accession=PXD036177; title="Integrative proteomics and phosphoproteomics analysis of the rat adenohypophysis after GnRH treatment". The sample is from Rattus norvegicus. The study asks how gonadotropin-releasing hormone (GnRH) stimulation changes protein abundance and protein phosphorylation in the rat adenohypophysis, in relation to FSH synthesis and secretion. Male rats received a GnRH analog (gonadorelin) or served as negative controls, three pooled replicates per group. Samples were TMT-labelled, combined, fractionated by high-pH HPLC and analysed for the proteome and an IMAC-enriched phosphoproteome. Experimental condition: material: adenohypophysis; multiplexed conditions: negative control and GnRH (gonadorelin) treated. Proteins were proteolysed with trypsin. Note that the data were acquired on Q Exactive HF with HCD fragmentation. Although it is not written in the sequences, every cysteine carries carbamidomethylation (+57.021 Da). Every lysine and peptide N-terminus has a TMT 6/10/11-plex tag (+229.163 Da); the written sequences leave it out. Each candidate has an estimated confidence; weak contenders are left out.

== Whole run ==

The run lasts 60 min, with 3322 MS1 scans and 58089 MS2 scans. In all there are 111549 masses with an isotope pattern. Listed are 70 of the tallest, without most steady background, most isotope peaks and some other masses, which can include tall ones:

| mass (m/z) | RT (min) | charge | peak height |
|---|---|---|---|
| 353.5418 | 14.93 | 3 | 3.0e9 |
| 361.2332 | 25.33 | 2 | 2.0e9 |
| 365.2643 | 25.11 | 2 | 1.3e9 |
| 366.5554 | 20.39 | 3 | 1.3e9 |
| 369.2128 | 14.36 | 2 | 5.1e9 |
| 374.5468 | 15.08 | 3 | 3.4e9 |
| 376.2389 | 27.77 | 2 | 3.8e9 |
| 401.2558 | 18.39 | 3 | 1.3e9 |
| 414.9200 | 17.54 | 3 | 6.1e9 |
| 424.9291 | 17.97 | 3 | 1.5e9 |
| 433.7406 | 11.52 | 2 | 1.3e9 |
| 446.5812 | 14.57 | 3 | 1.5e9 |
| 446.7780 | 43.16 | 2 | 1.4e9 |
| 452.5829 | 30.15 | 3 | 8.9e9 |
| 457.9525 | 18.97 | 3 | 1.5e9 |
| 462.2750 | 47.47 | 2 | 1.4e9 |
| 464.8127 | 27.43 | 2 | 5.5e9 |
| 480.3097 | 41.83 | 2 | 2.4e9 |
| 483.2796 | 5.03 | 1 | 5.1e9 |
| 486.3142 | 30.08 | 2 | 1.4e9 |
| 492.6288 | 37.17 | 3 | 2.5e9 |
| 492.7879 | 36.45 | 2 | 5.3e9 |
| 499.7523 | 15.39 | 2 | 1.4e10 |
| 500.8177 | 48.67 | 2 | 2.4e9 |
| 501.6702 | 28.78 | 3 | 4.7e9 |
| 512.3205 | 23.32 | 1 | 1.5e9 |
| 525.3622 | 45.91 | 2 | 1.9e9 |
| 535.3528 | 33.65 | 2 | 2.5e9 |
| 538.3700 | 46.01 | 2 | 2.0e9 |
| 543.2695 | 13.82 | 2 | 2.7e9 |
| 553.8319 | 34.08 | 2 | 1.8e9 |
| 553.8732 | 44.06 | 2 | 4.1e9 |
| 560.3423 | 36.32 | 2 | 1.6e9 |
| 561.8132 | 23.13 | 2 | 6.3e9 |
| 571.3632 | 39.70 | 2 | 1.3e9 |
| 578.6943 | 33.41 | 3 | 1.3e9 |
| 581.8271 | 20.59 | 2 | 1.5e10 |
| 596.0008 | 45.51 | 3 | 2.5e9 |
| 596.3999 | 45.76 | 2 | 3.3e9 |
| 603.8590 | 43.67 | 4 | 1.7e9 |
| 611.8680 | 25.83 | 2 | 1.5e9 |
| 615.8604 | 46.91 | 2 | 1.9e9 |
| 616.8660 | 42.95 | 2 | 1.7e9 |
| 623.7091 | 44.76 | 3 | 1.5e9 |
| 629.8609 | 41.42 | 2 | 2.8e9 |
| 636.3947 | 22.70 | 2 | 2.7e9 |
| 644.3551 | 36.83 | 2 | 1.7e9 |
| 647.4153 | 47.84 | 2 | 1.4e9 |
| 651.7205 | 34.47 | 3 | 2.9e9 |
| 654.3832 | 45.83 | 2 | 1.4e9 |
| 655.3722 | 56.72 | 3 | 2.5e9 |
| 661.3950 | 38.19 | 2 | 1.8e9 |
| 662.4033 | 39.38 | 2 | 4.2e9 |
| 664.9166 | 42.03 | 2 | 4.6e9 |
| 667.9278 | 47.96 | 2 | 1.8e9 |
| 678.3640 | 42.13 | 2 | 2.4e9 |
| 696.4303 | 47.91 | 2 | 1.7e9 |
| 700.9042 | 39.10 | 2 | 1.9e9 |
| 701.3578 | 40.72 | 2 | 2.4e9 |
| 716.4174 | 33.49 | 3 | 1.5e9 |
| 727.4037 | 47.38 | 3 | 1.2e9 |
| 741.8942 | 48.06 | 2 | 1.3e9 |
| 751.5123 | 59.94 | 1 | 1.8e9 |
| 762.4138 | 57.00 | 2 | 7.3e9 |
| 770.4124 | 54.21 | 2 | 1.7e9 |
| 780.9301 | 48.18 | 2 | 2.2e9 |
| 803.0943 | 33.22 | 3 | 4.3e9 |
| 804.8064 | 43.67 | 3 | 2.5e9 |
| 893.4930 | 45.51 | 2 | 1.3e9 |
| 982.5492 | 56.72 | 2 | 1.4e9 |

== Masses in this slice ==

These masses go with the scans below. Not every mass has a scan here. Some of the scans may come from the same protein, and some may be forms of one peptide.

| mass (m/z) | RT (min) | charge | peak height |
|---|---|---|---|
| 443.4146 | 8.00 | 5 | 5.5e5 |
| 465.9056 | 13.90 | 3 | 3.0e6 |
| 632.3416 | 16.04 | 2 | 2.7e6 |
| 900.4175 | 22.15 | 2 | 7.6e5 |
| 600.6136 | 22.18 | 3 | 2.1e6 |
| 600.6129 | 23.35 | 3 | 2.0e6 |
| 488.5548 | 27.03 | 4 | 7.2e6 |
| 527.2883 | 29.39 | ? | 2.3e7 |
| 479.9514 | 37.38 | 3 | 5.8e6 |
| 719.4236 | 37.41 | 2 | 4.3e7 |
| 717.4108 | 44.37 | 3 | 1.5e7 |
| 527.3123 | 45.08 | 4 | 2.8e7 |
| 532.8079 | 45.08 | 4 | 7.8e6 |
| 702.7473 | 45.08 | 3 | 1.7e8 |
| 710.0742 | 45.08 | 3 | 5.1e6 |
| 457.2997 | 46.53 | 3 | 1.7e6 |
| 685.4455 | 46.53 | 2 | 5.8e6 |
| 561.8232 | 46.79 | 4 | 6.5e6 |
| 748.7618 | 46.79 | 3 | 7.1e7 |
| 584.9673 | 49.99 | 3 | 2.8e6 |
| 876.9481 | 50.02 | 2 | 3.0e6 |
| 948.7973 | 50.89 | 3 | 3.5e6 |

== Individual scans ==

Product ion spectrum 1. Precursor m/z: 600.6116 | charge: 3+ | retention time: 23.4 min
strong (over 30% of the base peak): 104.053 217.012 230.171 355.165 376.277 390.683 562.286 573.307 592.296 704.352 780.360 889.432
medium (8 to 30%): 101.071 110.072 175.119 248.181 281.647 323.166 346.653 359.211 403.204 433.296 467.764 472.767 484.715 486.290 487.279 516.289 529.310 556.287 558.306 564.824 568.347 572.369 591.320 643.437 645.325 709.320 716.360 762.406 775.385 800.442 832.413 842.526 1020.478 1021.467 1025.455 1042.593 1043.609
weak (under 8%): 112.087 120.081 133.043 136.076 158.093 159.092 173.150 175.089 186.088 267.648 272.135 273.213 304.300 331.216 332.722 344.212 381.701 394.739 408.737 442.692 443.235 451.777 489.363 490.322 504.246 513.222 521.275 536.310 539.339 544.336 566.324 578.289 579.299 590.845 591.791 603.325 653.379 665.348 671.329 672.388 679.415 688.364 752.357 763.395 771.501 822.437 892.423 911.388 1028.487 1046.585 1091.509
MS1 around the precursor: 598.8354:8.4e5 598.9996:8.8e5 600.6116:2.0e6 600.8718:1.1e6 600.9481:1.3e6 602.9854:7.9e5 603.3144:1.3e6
Possible sequences: {"M[Oxidation]GQM[Oxidation]AMGGAMGINNR": "99%"}
Interpreted peaks: 175.12 y1 +R, 403.20 y3 +NN, 516.29 y4 +I, 573.31 y5 +G, 704.35 y6 +M, 775.39 y7 +A, 832.41 y8 +G, 889.43 y9 +G, 1020.48 y10 +M, 1091.51 y11 +A, 562.29 b3 +M[Oxidation]GQ, 709.32 b4 +M[Oxidation], 780.36 b5 +A, 158.09 y1-NH3, 272.14 y2-NH3, 556.29 y5-NH3, 645.33 b4-CH4SO, 716.36 b5-CH4SO, 186.09 internal GGA, 101.07 imm. Q, 104.05 imm. M, 112.09 imm. R-NH3, 230.17 intact tag

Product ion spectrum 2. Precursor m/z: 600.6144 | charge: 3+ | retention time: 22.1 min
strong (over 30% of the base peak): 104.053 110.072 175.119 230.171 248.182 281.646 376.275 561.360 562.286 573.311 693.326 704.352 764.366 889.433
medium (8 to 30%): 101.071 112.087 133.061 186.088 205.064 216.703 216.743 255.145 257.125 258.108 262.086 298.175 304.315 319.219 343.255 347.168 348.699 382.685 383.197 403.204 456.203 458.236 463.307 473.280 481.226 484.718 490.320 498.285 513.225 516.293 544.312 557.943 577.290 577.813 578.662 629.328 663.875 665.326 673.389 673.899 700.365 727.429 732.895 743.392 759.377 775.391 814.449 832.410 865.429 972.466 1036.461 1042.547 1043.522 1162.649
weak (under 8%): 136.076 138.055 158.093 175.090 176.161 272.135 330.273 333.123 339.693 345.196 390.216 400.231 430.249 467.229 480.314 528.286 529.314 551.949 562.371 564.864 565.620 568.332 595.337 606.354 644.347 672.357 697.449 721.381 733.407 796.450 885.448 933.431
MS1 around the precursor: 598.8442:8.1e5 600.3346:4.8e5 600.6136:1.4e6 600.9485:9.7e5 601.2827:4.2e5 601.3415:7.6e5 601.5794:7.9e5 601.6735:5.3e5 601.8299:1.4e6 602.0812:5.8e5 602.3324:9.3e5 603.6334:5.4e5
Same precursor as scan 1. A modification may sit on another residue here, which would move the fragments between the two sites. Shared peaks include scan 1's y1, y3, y4, y5, y6, y7, y8 and y9.
Possible sequences: {"M[Oxidation]GQMAM[Oxidation]GGAMGINNR": "99%"}
Interpreted peaks: 175.12 y1 +R, 403.20 y3 +NN, 516.29 y4 +I, 573.31 y5 +G, 704.35 y6 +M, 775.39 y7 +A, 832.41 y8 +G, 889.43 y9 +G, 1036.46 y10 +M[Oxidation], 456.20 y13(3+) +QMA, 562.29 b3 +M[Oxidation]GQ, 693.33 b4 +M, 764.37 b5 +A, 158.09 y1-NH3, 272.14 y2-NH3, 972.47 y10-CH4SO, 498.29 b3-CH4SO, 629.33 b4-CH4SO, 700.37 b5-CH4SO, 186.09 internal GGA, 262.09 internal M[Oxidation]GG, 333.12 internal AM[Oxidation]GG, 101.07 imm. Q, 104.05 imm. M, 112.09 imm. R-NH3, 230.17 intact tag

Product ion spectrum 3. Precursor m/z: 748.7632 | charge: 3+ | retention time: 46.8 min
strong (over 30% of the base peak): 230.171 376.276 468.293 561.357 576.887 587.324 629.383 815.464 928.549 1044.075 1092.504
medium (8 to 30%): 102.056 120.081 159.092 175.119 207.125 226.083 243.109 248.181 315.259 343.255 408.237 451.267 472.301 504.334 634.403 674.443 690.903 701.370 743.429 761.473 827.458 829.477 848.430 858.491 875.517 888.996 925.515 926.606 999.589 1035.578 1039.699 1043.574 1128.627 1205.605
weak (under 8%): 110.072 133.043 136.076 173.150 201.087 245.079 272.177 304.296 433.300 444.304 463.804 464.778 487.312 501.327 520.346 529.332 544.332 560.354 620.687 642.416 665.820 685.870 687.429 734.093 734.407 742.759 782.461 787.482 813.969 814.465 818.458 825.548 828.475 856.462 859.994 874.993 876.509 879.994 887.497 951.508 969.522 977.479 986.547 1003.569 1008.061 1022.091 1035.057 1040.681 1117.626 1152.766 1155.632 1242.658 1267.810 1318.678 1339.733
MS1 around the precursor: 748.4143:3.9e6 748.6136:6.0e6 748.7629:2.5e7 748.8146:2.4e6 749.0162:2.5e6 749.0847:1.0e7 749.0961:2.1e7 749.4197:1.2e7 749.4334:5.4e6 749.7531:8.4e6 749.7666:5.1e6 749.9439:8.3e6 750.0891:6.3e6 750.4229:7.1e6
Possible sequences: {"IEDNFEDIITKPPVR": "99%"}
Interpreted peaks: 175.12 y1 +R, 468.29 y4 +PPV, 825.55 y5 +K, 926.61 y6 +T, 463.80 y6(2+), 1039.70 y7 +I, 520.35 y7(2+), 1152.77 y8 +I, 576.89 y8(2+), 1267.81 y9 +D, 634.40 y9(2+), 829.48 y12(2+) +NFE, 951.51 y14(2+) +ED, 343.26 b1 +I, 472.30 b2 +E, 587.32 b3 +D, 701.37 b4 +N, 848.43 b5 +F, 977.48 b6 +E, 1092.50 b7 +D, 1205.61 b8 +I, 1318.68 b9 +I, 889.00 b11(2+) +TK, 1035.58 b14(2+) +PPV, 451.27 y4-NH3, 879.99 b11-H2O(2+), 315.26 a1, 444.30 a2, 742.76 parent-H2O(3+), 102.06 imm. E, 120.08 imm. F, 230.17 intact tag
Probable second peptide in the scan: TLGQWIAENQNSLGQK (3+, m/z 749.08): 376.28 y1, 501.33 b3, 504.33 y2, 561.36 y3, 629.38 b4, 674.44 y4, 761.47 y5, 815.46 b5, 875.52 y6, 928.55 b6, 999.59 b7, 1003.57 y7, 1117.63 y8, 1128.63 b8

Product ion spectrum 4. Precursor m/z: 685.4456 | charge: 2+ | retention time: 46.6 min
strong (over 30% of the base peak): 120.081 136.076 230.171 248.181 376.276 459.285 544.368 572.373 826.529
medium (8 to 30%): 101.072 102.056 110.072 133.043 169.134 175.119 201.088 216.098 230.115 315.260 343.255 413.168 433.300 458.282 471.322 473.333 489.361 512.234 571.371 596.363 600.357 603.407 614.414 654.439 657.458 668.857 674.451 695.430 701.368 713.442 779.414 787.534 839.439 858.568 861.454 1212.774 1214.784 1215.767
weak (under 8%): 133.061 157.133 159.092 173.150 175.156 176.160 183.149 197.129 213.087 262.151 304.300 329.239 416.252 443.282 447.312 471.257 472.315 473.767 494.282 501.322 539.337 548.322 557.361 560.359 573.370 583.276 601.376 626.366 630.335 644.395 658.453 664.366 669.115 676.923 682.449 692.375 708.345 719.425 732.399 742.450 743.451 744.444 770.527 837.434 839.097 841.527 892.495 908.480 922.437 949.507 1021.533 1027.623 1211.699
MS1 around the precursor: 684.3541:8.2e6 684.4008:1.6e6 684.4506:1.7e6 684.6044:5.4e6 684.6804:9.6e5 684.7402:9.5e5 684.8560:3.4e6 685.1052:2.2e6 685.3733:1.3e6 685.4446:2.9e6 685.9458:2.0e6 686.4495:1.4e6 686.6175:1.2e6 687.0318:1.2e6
Possible sequences: {"LQELLPAK": "99%"}
Interpreted peaks: 376.28 y1 +K, 447.31 y2 +A, 544.37 y3 +P, 657.46 y4 +L, 770.53 y5 +L, 1027.62 y7 +QE, 343.26 b1 +L, 600.36 b3 +QE, 713.44 b4 +L, 826.53 b5 +L, 695.43 b4-H2O, 315.26 a1, 676.92 parent-NH3(2+), 101.07 imm. Q, 102.06 imm. E, 230.17 intact tag

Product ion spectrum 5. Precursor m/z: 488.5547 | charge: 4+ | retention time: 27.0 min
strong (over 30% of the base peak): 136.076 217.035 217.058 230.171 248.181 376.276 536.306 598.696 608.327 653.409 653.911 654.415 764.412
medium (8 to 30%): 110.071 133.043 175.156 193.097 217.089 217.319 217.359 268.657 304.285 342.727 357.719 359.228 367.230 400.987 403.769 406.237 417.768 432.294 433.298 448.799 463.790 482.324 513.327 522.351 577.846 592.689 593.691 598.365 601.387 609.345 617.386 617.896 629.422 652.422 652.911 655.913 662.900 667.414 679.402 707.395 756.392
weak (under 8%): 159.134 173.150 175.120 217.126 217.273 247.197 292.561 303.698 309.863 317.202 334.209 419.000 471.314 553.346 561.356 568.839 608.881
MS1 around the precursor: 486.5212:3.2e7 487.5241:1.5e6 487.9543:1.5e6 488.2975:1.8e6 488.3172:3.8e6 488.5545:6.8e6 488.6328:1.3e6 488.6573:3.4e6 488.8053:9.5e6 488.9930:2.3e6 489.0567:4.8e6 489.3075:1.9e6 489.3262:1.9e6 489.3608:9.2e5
Possible sequences: {"RIQGIEEYKK": "98%"}
Interpreted peaks: 376.28 y1 +K, 448.80 y3(2+) +YK, 513.33 y4(2+) +E, 577.85 y5(2+) +E, 662.90 y7(2+) +GI, 342.73 b4(2+), 463.79 b6(2+) +IE, 568.84 y5-H2O(2+), 482.32 b2-NH3, 667.41 b4-NH3, 334.21 b4-NH3(2+), 136.08 imm. Y, 230.17 intact tag

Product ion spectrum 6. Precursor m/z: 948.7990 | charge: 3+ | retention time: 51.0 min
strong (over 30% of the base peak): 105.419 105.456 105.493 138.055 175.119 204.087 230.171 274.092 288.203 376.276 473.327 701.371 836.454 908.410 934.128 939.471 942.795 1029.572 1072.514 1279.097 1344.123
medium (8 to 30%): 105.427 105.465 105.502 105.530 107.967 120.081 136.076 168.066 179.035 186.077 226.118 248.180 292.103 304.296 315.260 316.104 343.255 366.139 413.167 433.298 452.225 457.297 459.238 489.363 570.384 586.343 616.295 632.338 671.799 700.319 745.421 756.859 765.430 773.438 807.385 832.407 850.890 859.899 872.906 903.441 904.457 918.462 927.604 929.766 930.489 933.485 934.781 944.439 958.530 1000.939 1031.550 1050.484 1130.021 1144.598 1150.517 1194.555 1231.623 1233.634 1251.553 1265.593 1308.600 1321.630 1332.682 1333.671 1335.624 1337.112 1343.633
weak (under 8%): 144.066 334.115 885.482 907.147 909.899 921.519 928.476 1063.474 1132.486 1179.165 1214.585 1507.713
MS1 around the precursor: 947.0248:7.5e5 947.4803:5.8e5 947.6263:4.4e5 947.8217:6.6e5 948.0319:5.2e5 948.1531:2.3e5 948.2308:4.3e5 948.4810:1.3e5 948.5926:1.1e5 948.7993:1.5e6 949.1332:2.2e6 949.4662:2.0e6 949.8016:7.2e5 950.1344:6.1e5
Possible sequences: no peptide assigned

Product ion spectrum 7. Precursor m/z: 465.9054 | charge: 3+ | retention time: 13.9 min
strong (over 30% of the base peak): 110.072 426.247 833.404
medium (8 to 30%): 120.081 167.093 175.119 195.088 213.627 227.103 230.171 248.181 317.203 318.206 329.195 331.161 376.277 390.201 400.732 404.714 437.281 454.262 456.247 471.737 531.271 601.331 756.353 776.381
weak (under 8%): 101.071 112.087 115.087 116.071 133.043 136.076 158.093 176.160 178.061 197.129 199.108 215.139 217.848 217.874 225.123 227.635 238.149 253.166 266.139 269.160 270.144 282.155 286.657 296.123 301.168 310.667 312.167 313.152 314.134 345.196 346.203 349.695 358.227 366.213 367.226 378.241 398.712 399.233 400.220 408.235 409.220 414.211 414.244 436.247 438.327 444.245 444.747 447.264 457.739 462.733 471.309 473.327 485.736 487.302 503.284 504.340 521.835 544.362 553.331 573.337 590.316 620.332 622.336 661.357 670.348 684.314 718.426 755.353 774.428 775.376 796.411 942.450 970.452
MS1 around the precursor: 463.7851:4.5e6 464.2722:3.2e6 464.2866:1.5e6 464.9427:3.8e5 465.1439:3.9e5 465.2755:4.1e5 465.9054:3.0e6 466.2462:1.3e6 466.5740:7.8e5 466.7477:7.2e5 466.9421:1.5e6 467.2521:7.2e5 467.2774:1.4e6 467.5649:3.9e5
Possible sequences: {"CISADGHPPGR": "99%"}
Interpreted peaks: 175.12 y1 +R, 329.20 y3 +PG, 426.25 y4 +P, 213.63 y4(2+), 282.16 y5(2+) +H, 620.33 y6 +G, 310.67 y6(2+), 390.20 b1 +C, 503.28 b2 +I, 590.32 b3 +S, 661.36 b4 +A, 776.38 b5 +D, 833.40 b6 +G, 970.45 b7 +H, 485.74 b7(2+), 158.09 y1-NH3, 312.17 y3-NH3, 408.24 y4-H2O, 409.22 y4-NH3, 167.09 internal GH-CO, 195.09 internal GH, 110.07 imm. H, 112.09 imm. R-NH3, 133.04 imm. C(cam), 230.17 intact tag

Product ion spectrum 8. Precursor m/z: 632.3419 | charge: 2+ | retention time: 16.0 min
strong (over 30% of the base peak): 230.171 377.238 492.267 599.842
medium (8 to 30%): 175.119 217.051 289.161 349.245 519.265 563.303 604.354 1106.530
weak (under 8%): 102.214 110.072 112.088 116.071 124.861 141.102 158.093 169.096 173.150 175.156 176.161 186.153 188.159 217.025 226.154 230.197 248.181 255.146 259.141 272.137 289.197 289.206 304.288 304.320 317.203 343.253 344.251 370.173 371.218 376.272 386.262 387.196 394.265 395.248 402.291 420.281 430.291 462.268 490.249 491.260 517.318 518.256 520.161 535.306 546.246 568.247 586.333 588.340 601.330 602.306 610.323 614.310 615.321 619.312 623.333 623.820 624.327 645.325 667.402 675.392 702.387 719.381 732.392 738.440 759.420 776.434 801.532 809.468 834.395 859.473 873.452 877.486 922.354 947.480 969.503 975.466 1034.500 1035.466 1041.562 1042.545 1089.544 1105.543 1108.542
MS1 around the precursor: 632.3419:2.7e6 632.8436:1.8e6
Possible sequences: {"SISSATTPDR": "90%"}
Interpreted peaks: 175.12 y1 +R, 387.20 y3 +PD, 834.40 y8, 947.48 y9 +I, 317.20 b1 +S, 430.29 b2 +I, 517.32 b3 +S, 604.35 b4 +S, 675.39 b5 +A, 776.43 b6 +T, 877.49 b7 +T, 1089.54 b9 +PD, 158.09 y1-NH3, 272.14 y2-H2O, 370.17 y3-NH3, 586.33 b4-H2O, 859.47 b7-H2O, 289.21 a1, 402.29 a2, 623.33 parent-H2O(2+), 623.82 parent-NH3(2+), 112.09 imm. R-NH3, 230.17 intact tag, 624.33 parent-NH3(2+) 13C

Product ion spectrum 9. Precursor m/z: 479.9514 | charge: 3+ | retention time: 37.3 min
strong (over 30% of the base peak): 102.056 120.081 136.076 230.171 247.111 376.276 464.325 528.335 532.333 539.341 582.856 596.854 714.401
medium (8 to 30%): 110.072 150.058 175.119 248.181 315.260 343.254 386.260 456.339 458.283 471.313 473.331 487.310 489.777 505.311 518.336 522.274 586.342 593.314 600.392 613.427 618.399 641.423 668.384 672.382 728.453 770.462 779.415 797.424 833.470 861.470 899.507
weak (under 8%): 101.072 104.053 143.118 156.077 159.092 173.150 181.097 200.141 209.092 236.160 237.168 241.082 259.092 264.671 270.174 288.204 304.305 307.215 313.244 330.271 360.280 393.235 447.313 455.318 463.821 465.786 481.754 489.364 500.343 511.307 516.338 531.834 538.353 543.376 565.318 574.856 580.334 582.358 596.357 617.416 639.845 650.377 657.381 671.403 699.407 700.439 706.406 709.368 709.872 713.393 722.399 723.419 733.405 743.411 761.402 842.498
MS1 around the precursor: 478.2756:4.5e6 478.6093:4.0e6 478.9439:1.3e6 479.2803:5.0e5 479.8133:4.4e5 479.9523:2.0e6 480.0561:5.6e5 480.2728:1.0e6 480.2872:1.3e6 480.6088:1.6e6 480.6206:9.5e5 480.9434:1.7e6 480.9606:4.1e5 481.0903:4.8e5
Possible sequences: {"IQGIEEYK": "99%"}
Interpreted peaks: 376.28 y1 +K, 539.34 y2 +Y, 270.17 y2(2+), 668.38 y3 +E, 797.42 y4 +E, 343.25 b1 +I, 471.31 b2 +Q, 528.34 b3 +G, 641.42 b4 +I, 770.46 b5 +E, 899.51 b6 +E, 650.38 y3-H2O, 779.42 y4-H2O, 511.31 b3-NH3, 315.26 a1, 500.34 a3, 613.43 a4, 101.07 imm. Q, 102.06 imm. E, 136.08 imm. Y, 230.17 intact tag

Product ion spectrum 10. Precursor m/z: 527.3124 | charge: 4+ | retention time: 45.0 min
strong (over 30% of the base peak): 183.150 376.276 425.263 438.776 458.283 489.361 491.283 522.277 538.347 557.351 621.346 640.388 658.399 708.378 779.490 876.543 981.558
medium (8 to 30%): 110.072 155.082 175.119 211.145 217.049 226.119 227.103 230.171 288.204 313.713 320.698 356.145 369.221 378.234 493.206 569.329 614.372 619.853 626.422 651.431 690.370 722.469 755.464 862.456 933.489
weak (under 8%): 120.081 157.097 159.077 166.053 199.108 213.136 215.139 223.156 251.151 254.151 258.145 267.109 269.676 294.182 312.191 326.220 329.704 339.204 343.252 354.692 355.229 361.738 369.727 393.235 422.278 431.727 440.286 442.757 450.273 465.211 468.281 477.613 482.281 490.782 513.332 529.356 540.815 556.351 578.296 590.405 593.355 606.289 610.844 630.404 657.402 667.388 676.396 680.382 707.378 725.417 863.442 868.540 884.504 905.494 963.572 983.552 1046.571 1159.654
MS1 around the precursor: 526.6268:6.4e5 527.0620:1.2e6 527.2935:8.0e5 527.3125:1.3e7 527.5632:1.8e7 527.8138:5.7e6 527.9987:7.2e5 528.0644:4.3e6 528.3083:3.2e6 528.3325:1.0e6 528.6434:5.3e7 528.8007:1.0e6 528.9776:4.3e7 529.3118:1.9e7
Possible sequences: {"LDVTPLTGVPEEHIK": "99%"}
Interpreted peaks: 376.28 y1 +K, 489.36 y2 +I, 626.42 y3 +H, 313.71 y3(2+), 378.23 y4(2+) +E, 884.50 y5 +E, 442.76 y5(2+), 981.56 y6 +P, 491.28 y6(2+), 540.82 y7(2+) +V, 569.33 y8(2+) +G, 619.85 y9(2+) +T, 676.40 y10(2+) +L, 343.25 b1 +L, 458.28 b2 +D, 557.35 b3 +V, 658.40 b4 +T, 868.54 b6 +PL, 482.28 y6-H2O(2+), 610.84 y9-H2O(2+), 667.39 y10-H2O(2+), 640.39 b4-H2O, 529.36 a3, 630.40 a4, 157.10 internal GV, 159.08 internal TG, 183.15 internal PL-CO, 199.11 internal TP, 211.15 internal PL, 215.14 internal LT, 223.16 internal HI-CO, 227.10 internal PE, 251.15 internal HI, 254.15 internal GVP, 258.15 internal TGV, 267.11 internal EH, 294.18 internal TPL-H2O, 312.19 internal TPL, 356.15 internal PEE, 468.28 internal PLTGV, 493.21 internal PEEH, 606.29 internal PEEHI, 110.07 imm. H, 230.17 intact tag

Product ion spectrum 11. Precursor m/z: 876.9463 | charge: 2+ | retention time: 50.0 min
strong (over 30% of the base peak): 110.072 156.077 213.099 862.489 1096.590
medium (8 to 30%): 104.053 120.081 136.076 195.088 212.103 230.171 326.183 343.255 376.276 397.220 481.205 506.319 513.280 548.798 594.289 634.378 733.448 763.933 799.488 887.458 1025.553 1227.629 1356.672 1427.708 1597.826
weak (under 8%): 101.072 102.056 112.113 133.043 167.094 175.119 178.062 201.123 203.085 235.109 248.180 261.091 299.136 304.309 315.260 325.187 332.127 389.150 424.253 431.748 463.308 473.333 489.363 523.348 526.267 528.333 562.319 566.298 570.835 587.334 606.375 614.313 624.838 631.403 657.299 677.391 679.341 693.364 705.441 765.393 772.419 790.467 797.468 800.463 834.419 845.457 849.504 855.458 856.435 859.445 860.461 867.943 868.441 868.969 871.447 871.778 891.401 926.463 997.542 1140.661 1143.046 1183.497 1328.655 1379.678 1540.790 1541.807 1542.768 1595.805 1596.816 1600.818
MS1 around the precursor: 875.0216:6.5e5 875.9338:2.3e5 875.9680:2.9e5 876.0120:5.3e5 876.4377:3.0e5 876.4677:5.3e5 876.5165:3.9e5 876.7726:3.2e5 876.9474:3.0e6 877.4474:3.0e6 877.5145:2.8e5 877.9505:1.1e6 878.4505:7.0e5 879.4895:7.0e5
Possible sequences: {"LYQVEYAMEAIGH": "99%"}
Interpreted peaks: 156.08 y1 +H, 213.10 y2 +G, 326.18 y3 +I, 397.22 y4 +A, 526.27 y5 +E, 657.30 y6 +M, 891.40 y8 +YA, 343.26 b1 +L, 506.32 b2 +Y, 634.38 b3 +Q, 733.45 b4 +V, 862.49 b5 +E, 1025.55 b6 +Y, 1096.59 b7 +A, 1227.63 b8 +M, 1356.67 b9 +E, 1427.71 b10 +A, 1540.79 b11 +I, 1597.83 b12 +G, 195.09 y2-H2O, 845.46 b5-NH3, 315.26 a1, 867.94 parent-H2O(2+), 868.44 parent-NH3(2+), 203.09 internal AM, 235.11 internal YA, 261.09 internal ME, 332.13 internal AME, 101.07 imm. Q, 102.06 imm. E, 104.05 imm. M, 110.07 imm. H, 136.08 imm. Y, 230.17 intact tag

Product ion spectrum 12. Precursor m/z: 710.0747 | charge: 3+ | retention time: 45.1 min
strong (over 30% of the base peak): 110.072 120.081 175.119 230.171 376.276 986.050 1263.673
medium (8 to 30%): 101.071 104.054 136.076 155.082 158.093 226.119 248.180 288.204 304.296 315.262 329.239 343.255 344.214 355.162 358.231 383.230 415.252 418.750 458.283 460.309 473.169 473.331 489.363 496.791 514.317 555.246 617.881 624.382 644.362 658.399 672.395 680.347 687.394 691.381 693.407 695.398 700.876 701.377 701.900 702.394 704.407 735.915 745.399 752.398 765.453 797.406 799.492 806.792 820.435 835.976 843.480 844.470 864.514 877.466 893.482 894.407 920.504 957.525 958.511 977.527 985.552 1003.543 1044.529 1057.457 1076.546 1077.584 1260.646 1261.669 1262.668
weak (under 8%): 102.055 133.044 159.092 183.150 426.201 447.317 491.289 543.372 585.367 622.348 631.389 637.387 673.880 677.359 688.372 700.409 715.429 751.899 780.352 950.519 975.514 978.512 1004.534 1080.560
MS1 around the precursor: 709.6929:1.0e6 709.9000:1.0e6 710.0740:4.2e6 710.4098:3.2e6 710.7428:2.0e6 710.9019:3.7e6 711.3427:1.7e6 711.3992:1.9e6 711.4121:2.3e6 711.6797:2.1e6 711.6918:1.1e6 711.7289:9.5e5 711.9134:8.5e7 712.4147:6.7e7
Relative to scan 10, the neutral mass is about 21.98 Da heavier. Shared peaks include scan 10's b1, b2, b4, y1 and y2. Moved by the same mass, divided by the ion's charge: scan 10's y6 to 1003.54, y10(2+) to 687.39.
Possible sequences: {"LDVTPLTGVPEEHIK plus a sodium ion in place of a proton (+21.982 Da), site not determined": "90%"}
Interpreted peaks: 376.28 y1 +K, 489.36 y2 +I, 1003.54 y6, 687.39 y10(2+), 735.92 y11(2+) +P, 835.98 y13(2+) +VT, 893.48 y14(2+) +D, 343.26 b1 +L, 458.28 b2 +D, 658.40 b4 +VT, 820.44 b13(2+), 315.26 a1, 704.41 parent-NH3(3+), 102.06 imm. E, 110.07 imm. H, 230.17 intact tag

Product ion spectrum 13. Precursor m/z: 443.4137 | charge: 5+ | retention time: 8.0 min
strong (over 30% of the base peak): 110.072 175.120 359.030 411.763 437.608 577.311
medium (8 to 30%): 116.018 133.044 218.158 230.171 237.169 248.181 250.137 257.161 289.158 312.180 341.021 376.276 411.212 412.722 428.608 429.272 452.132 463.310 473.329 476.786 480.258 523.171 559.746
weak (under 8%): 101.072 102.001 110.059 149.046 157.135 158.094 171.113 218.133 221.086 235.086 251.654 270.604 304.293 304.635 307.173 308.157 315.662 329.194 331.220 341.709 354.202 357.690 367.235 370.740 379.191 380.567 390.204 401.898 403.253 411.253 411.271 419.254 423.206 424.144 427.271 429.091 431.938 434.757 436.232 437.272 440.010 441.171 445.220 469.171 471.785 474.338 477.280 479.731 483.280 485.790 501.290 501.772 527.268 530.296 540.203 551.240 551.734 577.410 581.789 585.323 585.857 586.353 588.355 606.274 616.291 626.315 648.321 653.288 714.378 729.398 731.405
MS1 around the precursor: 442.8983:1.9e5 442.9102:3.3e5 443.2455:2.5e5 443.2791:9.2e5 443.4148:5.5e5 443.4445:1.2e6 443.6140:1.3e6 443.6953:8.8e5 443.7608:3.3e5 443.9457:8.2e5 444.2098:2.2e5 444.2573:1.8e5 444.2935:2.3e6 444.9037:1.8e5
Possible sequences: no reliable match

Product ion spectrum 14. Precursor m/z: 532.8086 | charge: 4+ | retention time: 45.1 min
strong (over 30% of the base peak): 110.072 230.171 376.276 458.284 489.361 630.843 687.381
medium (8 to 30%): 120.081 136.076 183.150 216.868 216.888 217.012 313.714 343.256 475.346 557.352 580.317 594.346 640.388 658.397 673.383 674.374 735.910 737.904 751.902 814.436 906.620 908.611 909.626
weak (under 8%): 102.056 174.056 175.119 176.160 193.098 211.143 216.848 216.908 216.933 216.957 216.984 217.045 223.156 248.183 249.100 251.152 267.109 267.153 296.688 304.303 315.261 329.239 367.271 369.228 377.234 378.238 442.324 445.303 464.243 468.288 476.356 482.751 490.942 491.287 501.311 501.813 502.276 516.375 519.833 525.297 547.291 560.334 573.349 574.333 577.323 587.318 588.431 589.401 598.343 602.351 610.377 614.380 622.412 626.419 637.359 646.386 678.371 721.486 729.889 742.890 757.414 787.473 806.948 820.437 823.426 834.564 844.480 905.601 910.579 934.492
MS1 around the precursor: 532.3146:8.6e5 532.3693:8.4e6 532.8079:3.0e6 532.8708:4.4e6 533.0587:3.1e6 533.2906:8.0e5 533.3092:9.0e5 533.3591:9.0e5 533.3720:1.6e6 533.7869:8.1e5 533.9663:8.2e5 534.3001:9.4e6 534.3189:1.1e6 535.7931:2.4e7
The same neutral mass as scan 12, in a different charge state and at about the same time. The peaks in common include that scan's b1, b2, b4, b13(2+), y1, y2, y10(2+) and y11(2+).
Possible sequences: {"LDVTPLTGVPEEHIK and a sodium ion in place of a proton (+21.982 Da), position not fixed by the fragments": "90%"}
Interpreted peaks: 376.28 y1 +K, 489.36 y2 +I, 626.42 y3 +H, 313.71 y3(2+), 378.24 y4(2+) +E, 502.28 y6(2+) +PE[Cation:Na], 580.32 y8(2+) +GV, 630.84 y9(2+) +T, 687.38 y10(2+) +L, 735.91 y11(2+) +P, 490.94 y11(3+), 343.26 b1 +L, 458.28 b2 +D, 557.35 b3 +V, 658.40 b4 +T, 820.44 b13(2+), 369.23 y4-H2O(2+), 678.37 y10-H2O(2+), 640.39 b4-H2O, 315.26 a1, 183.15 internal PL-CO, 211.14 internal PL, 223.16 internal HI-CO, 249.10 internal EH-H2O, 251.15 internal HI, 267.11 internal EH, 102.06 imm. E, 110.07 imm. H, 230.17 intact tag

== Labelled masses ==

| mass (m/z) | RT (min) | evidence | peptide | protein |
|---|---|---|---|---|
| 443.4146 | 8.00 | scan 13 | unlabelled | - |
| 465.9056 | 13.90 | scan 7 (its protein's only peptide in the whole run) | CISADGHPPGR | Pvr (rests on one peptide) |
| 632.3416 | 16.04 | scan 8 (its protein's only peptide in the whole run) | SISSATTPDR | Mark3 (rests on one peptide) |
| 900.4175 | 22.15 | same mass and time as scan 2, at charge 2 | M[Oxidation]GQMAM[Oxidation]GGAMGINNR | Nono |
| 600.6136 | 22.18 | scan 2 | M[Oxidation]GQMAM[Oxidation]GGAMGINNR | Nono |
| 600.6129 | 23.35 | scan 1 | M[Oxidation]GQM[Oxidation]AMGGAMGINNR | Nono |
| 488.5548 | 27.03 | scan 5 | RIQGIEEYKK | Dync1li1 |
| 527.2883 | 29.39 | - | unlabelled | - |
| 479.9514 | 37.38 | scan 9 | IQGIEEYK | Dync1li1 |
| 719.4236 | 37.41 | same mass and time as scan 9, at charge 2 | IQGIEEYK | Dync1li1 |
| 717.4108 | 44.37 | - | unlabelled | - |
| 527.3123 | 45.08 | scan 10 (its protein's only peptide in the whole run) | LDVTPLTGVPEEHIK | Ndufs4 (rests on one peptide) |
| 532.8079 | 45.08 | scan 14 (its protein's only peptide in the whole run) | LDVTPLTGVPEEHIK with a sodium ion in place of a proton (+21.982 Da); the site is not settled | Ndufs4 (rests on one peptide) |
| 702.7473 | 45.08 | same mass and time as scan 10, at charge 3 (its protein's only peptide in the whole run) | LDVTPLTGVPEEHIK | Ndufs4 (rests on one peptide) |
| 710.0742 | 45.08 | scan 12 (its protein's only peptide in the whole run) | LDVTPLTGVPEEHIK and a sodium ion in place of a proton (+21.982 Da), position not fixed by the fragments | Ndufs4 (rests on one peptide) |
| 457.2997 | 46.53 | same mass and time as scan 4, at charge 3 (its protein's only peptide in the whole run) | LQELLPAK | Ggcx (rests on one peptide) |
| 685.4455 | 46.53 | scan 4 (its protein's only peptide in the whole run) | LQELLPAK | Ggcx (rests on one peptide) |
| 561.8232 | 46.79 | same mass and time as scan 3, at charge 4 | IEDNFEDIITKPPVR | Dync1li1 |
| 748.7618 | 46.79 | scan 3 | IEDNFEDIITKPPVR | Dync1li1 |
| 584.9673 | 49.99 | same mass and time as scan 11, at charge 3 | LYQVEYAMEAIGH | Psma4 |
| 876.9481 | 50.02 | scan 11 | LYQVEYAMEAIGH | Psma4 |
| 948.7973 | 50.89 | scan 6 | unlabelled | - |

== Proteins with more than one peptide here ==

- Scans 3, 5 and 9: 3 peptides of Cytoplasmic dynein 1 light intermediate chain 1 (Dync1li1, Q9QXU8). These scans cover residues 86-95 and 345-359 of its 523 residues.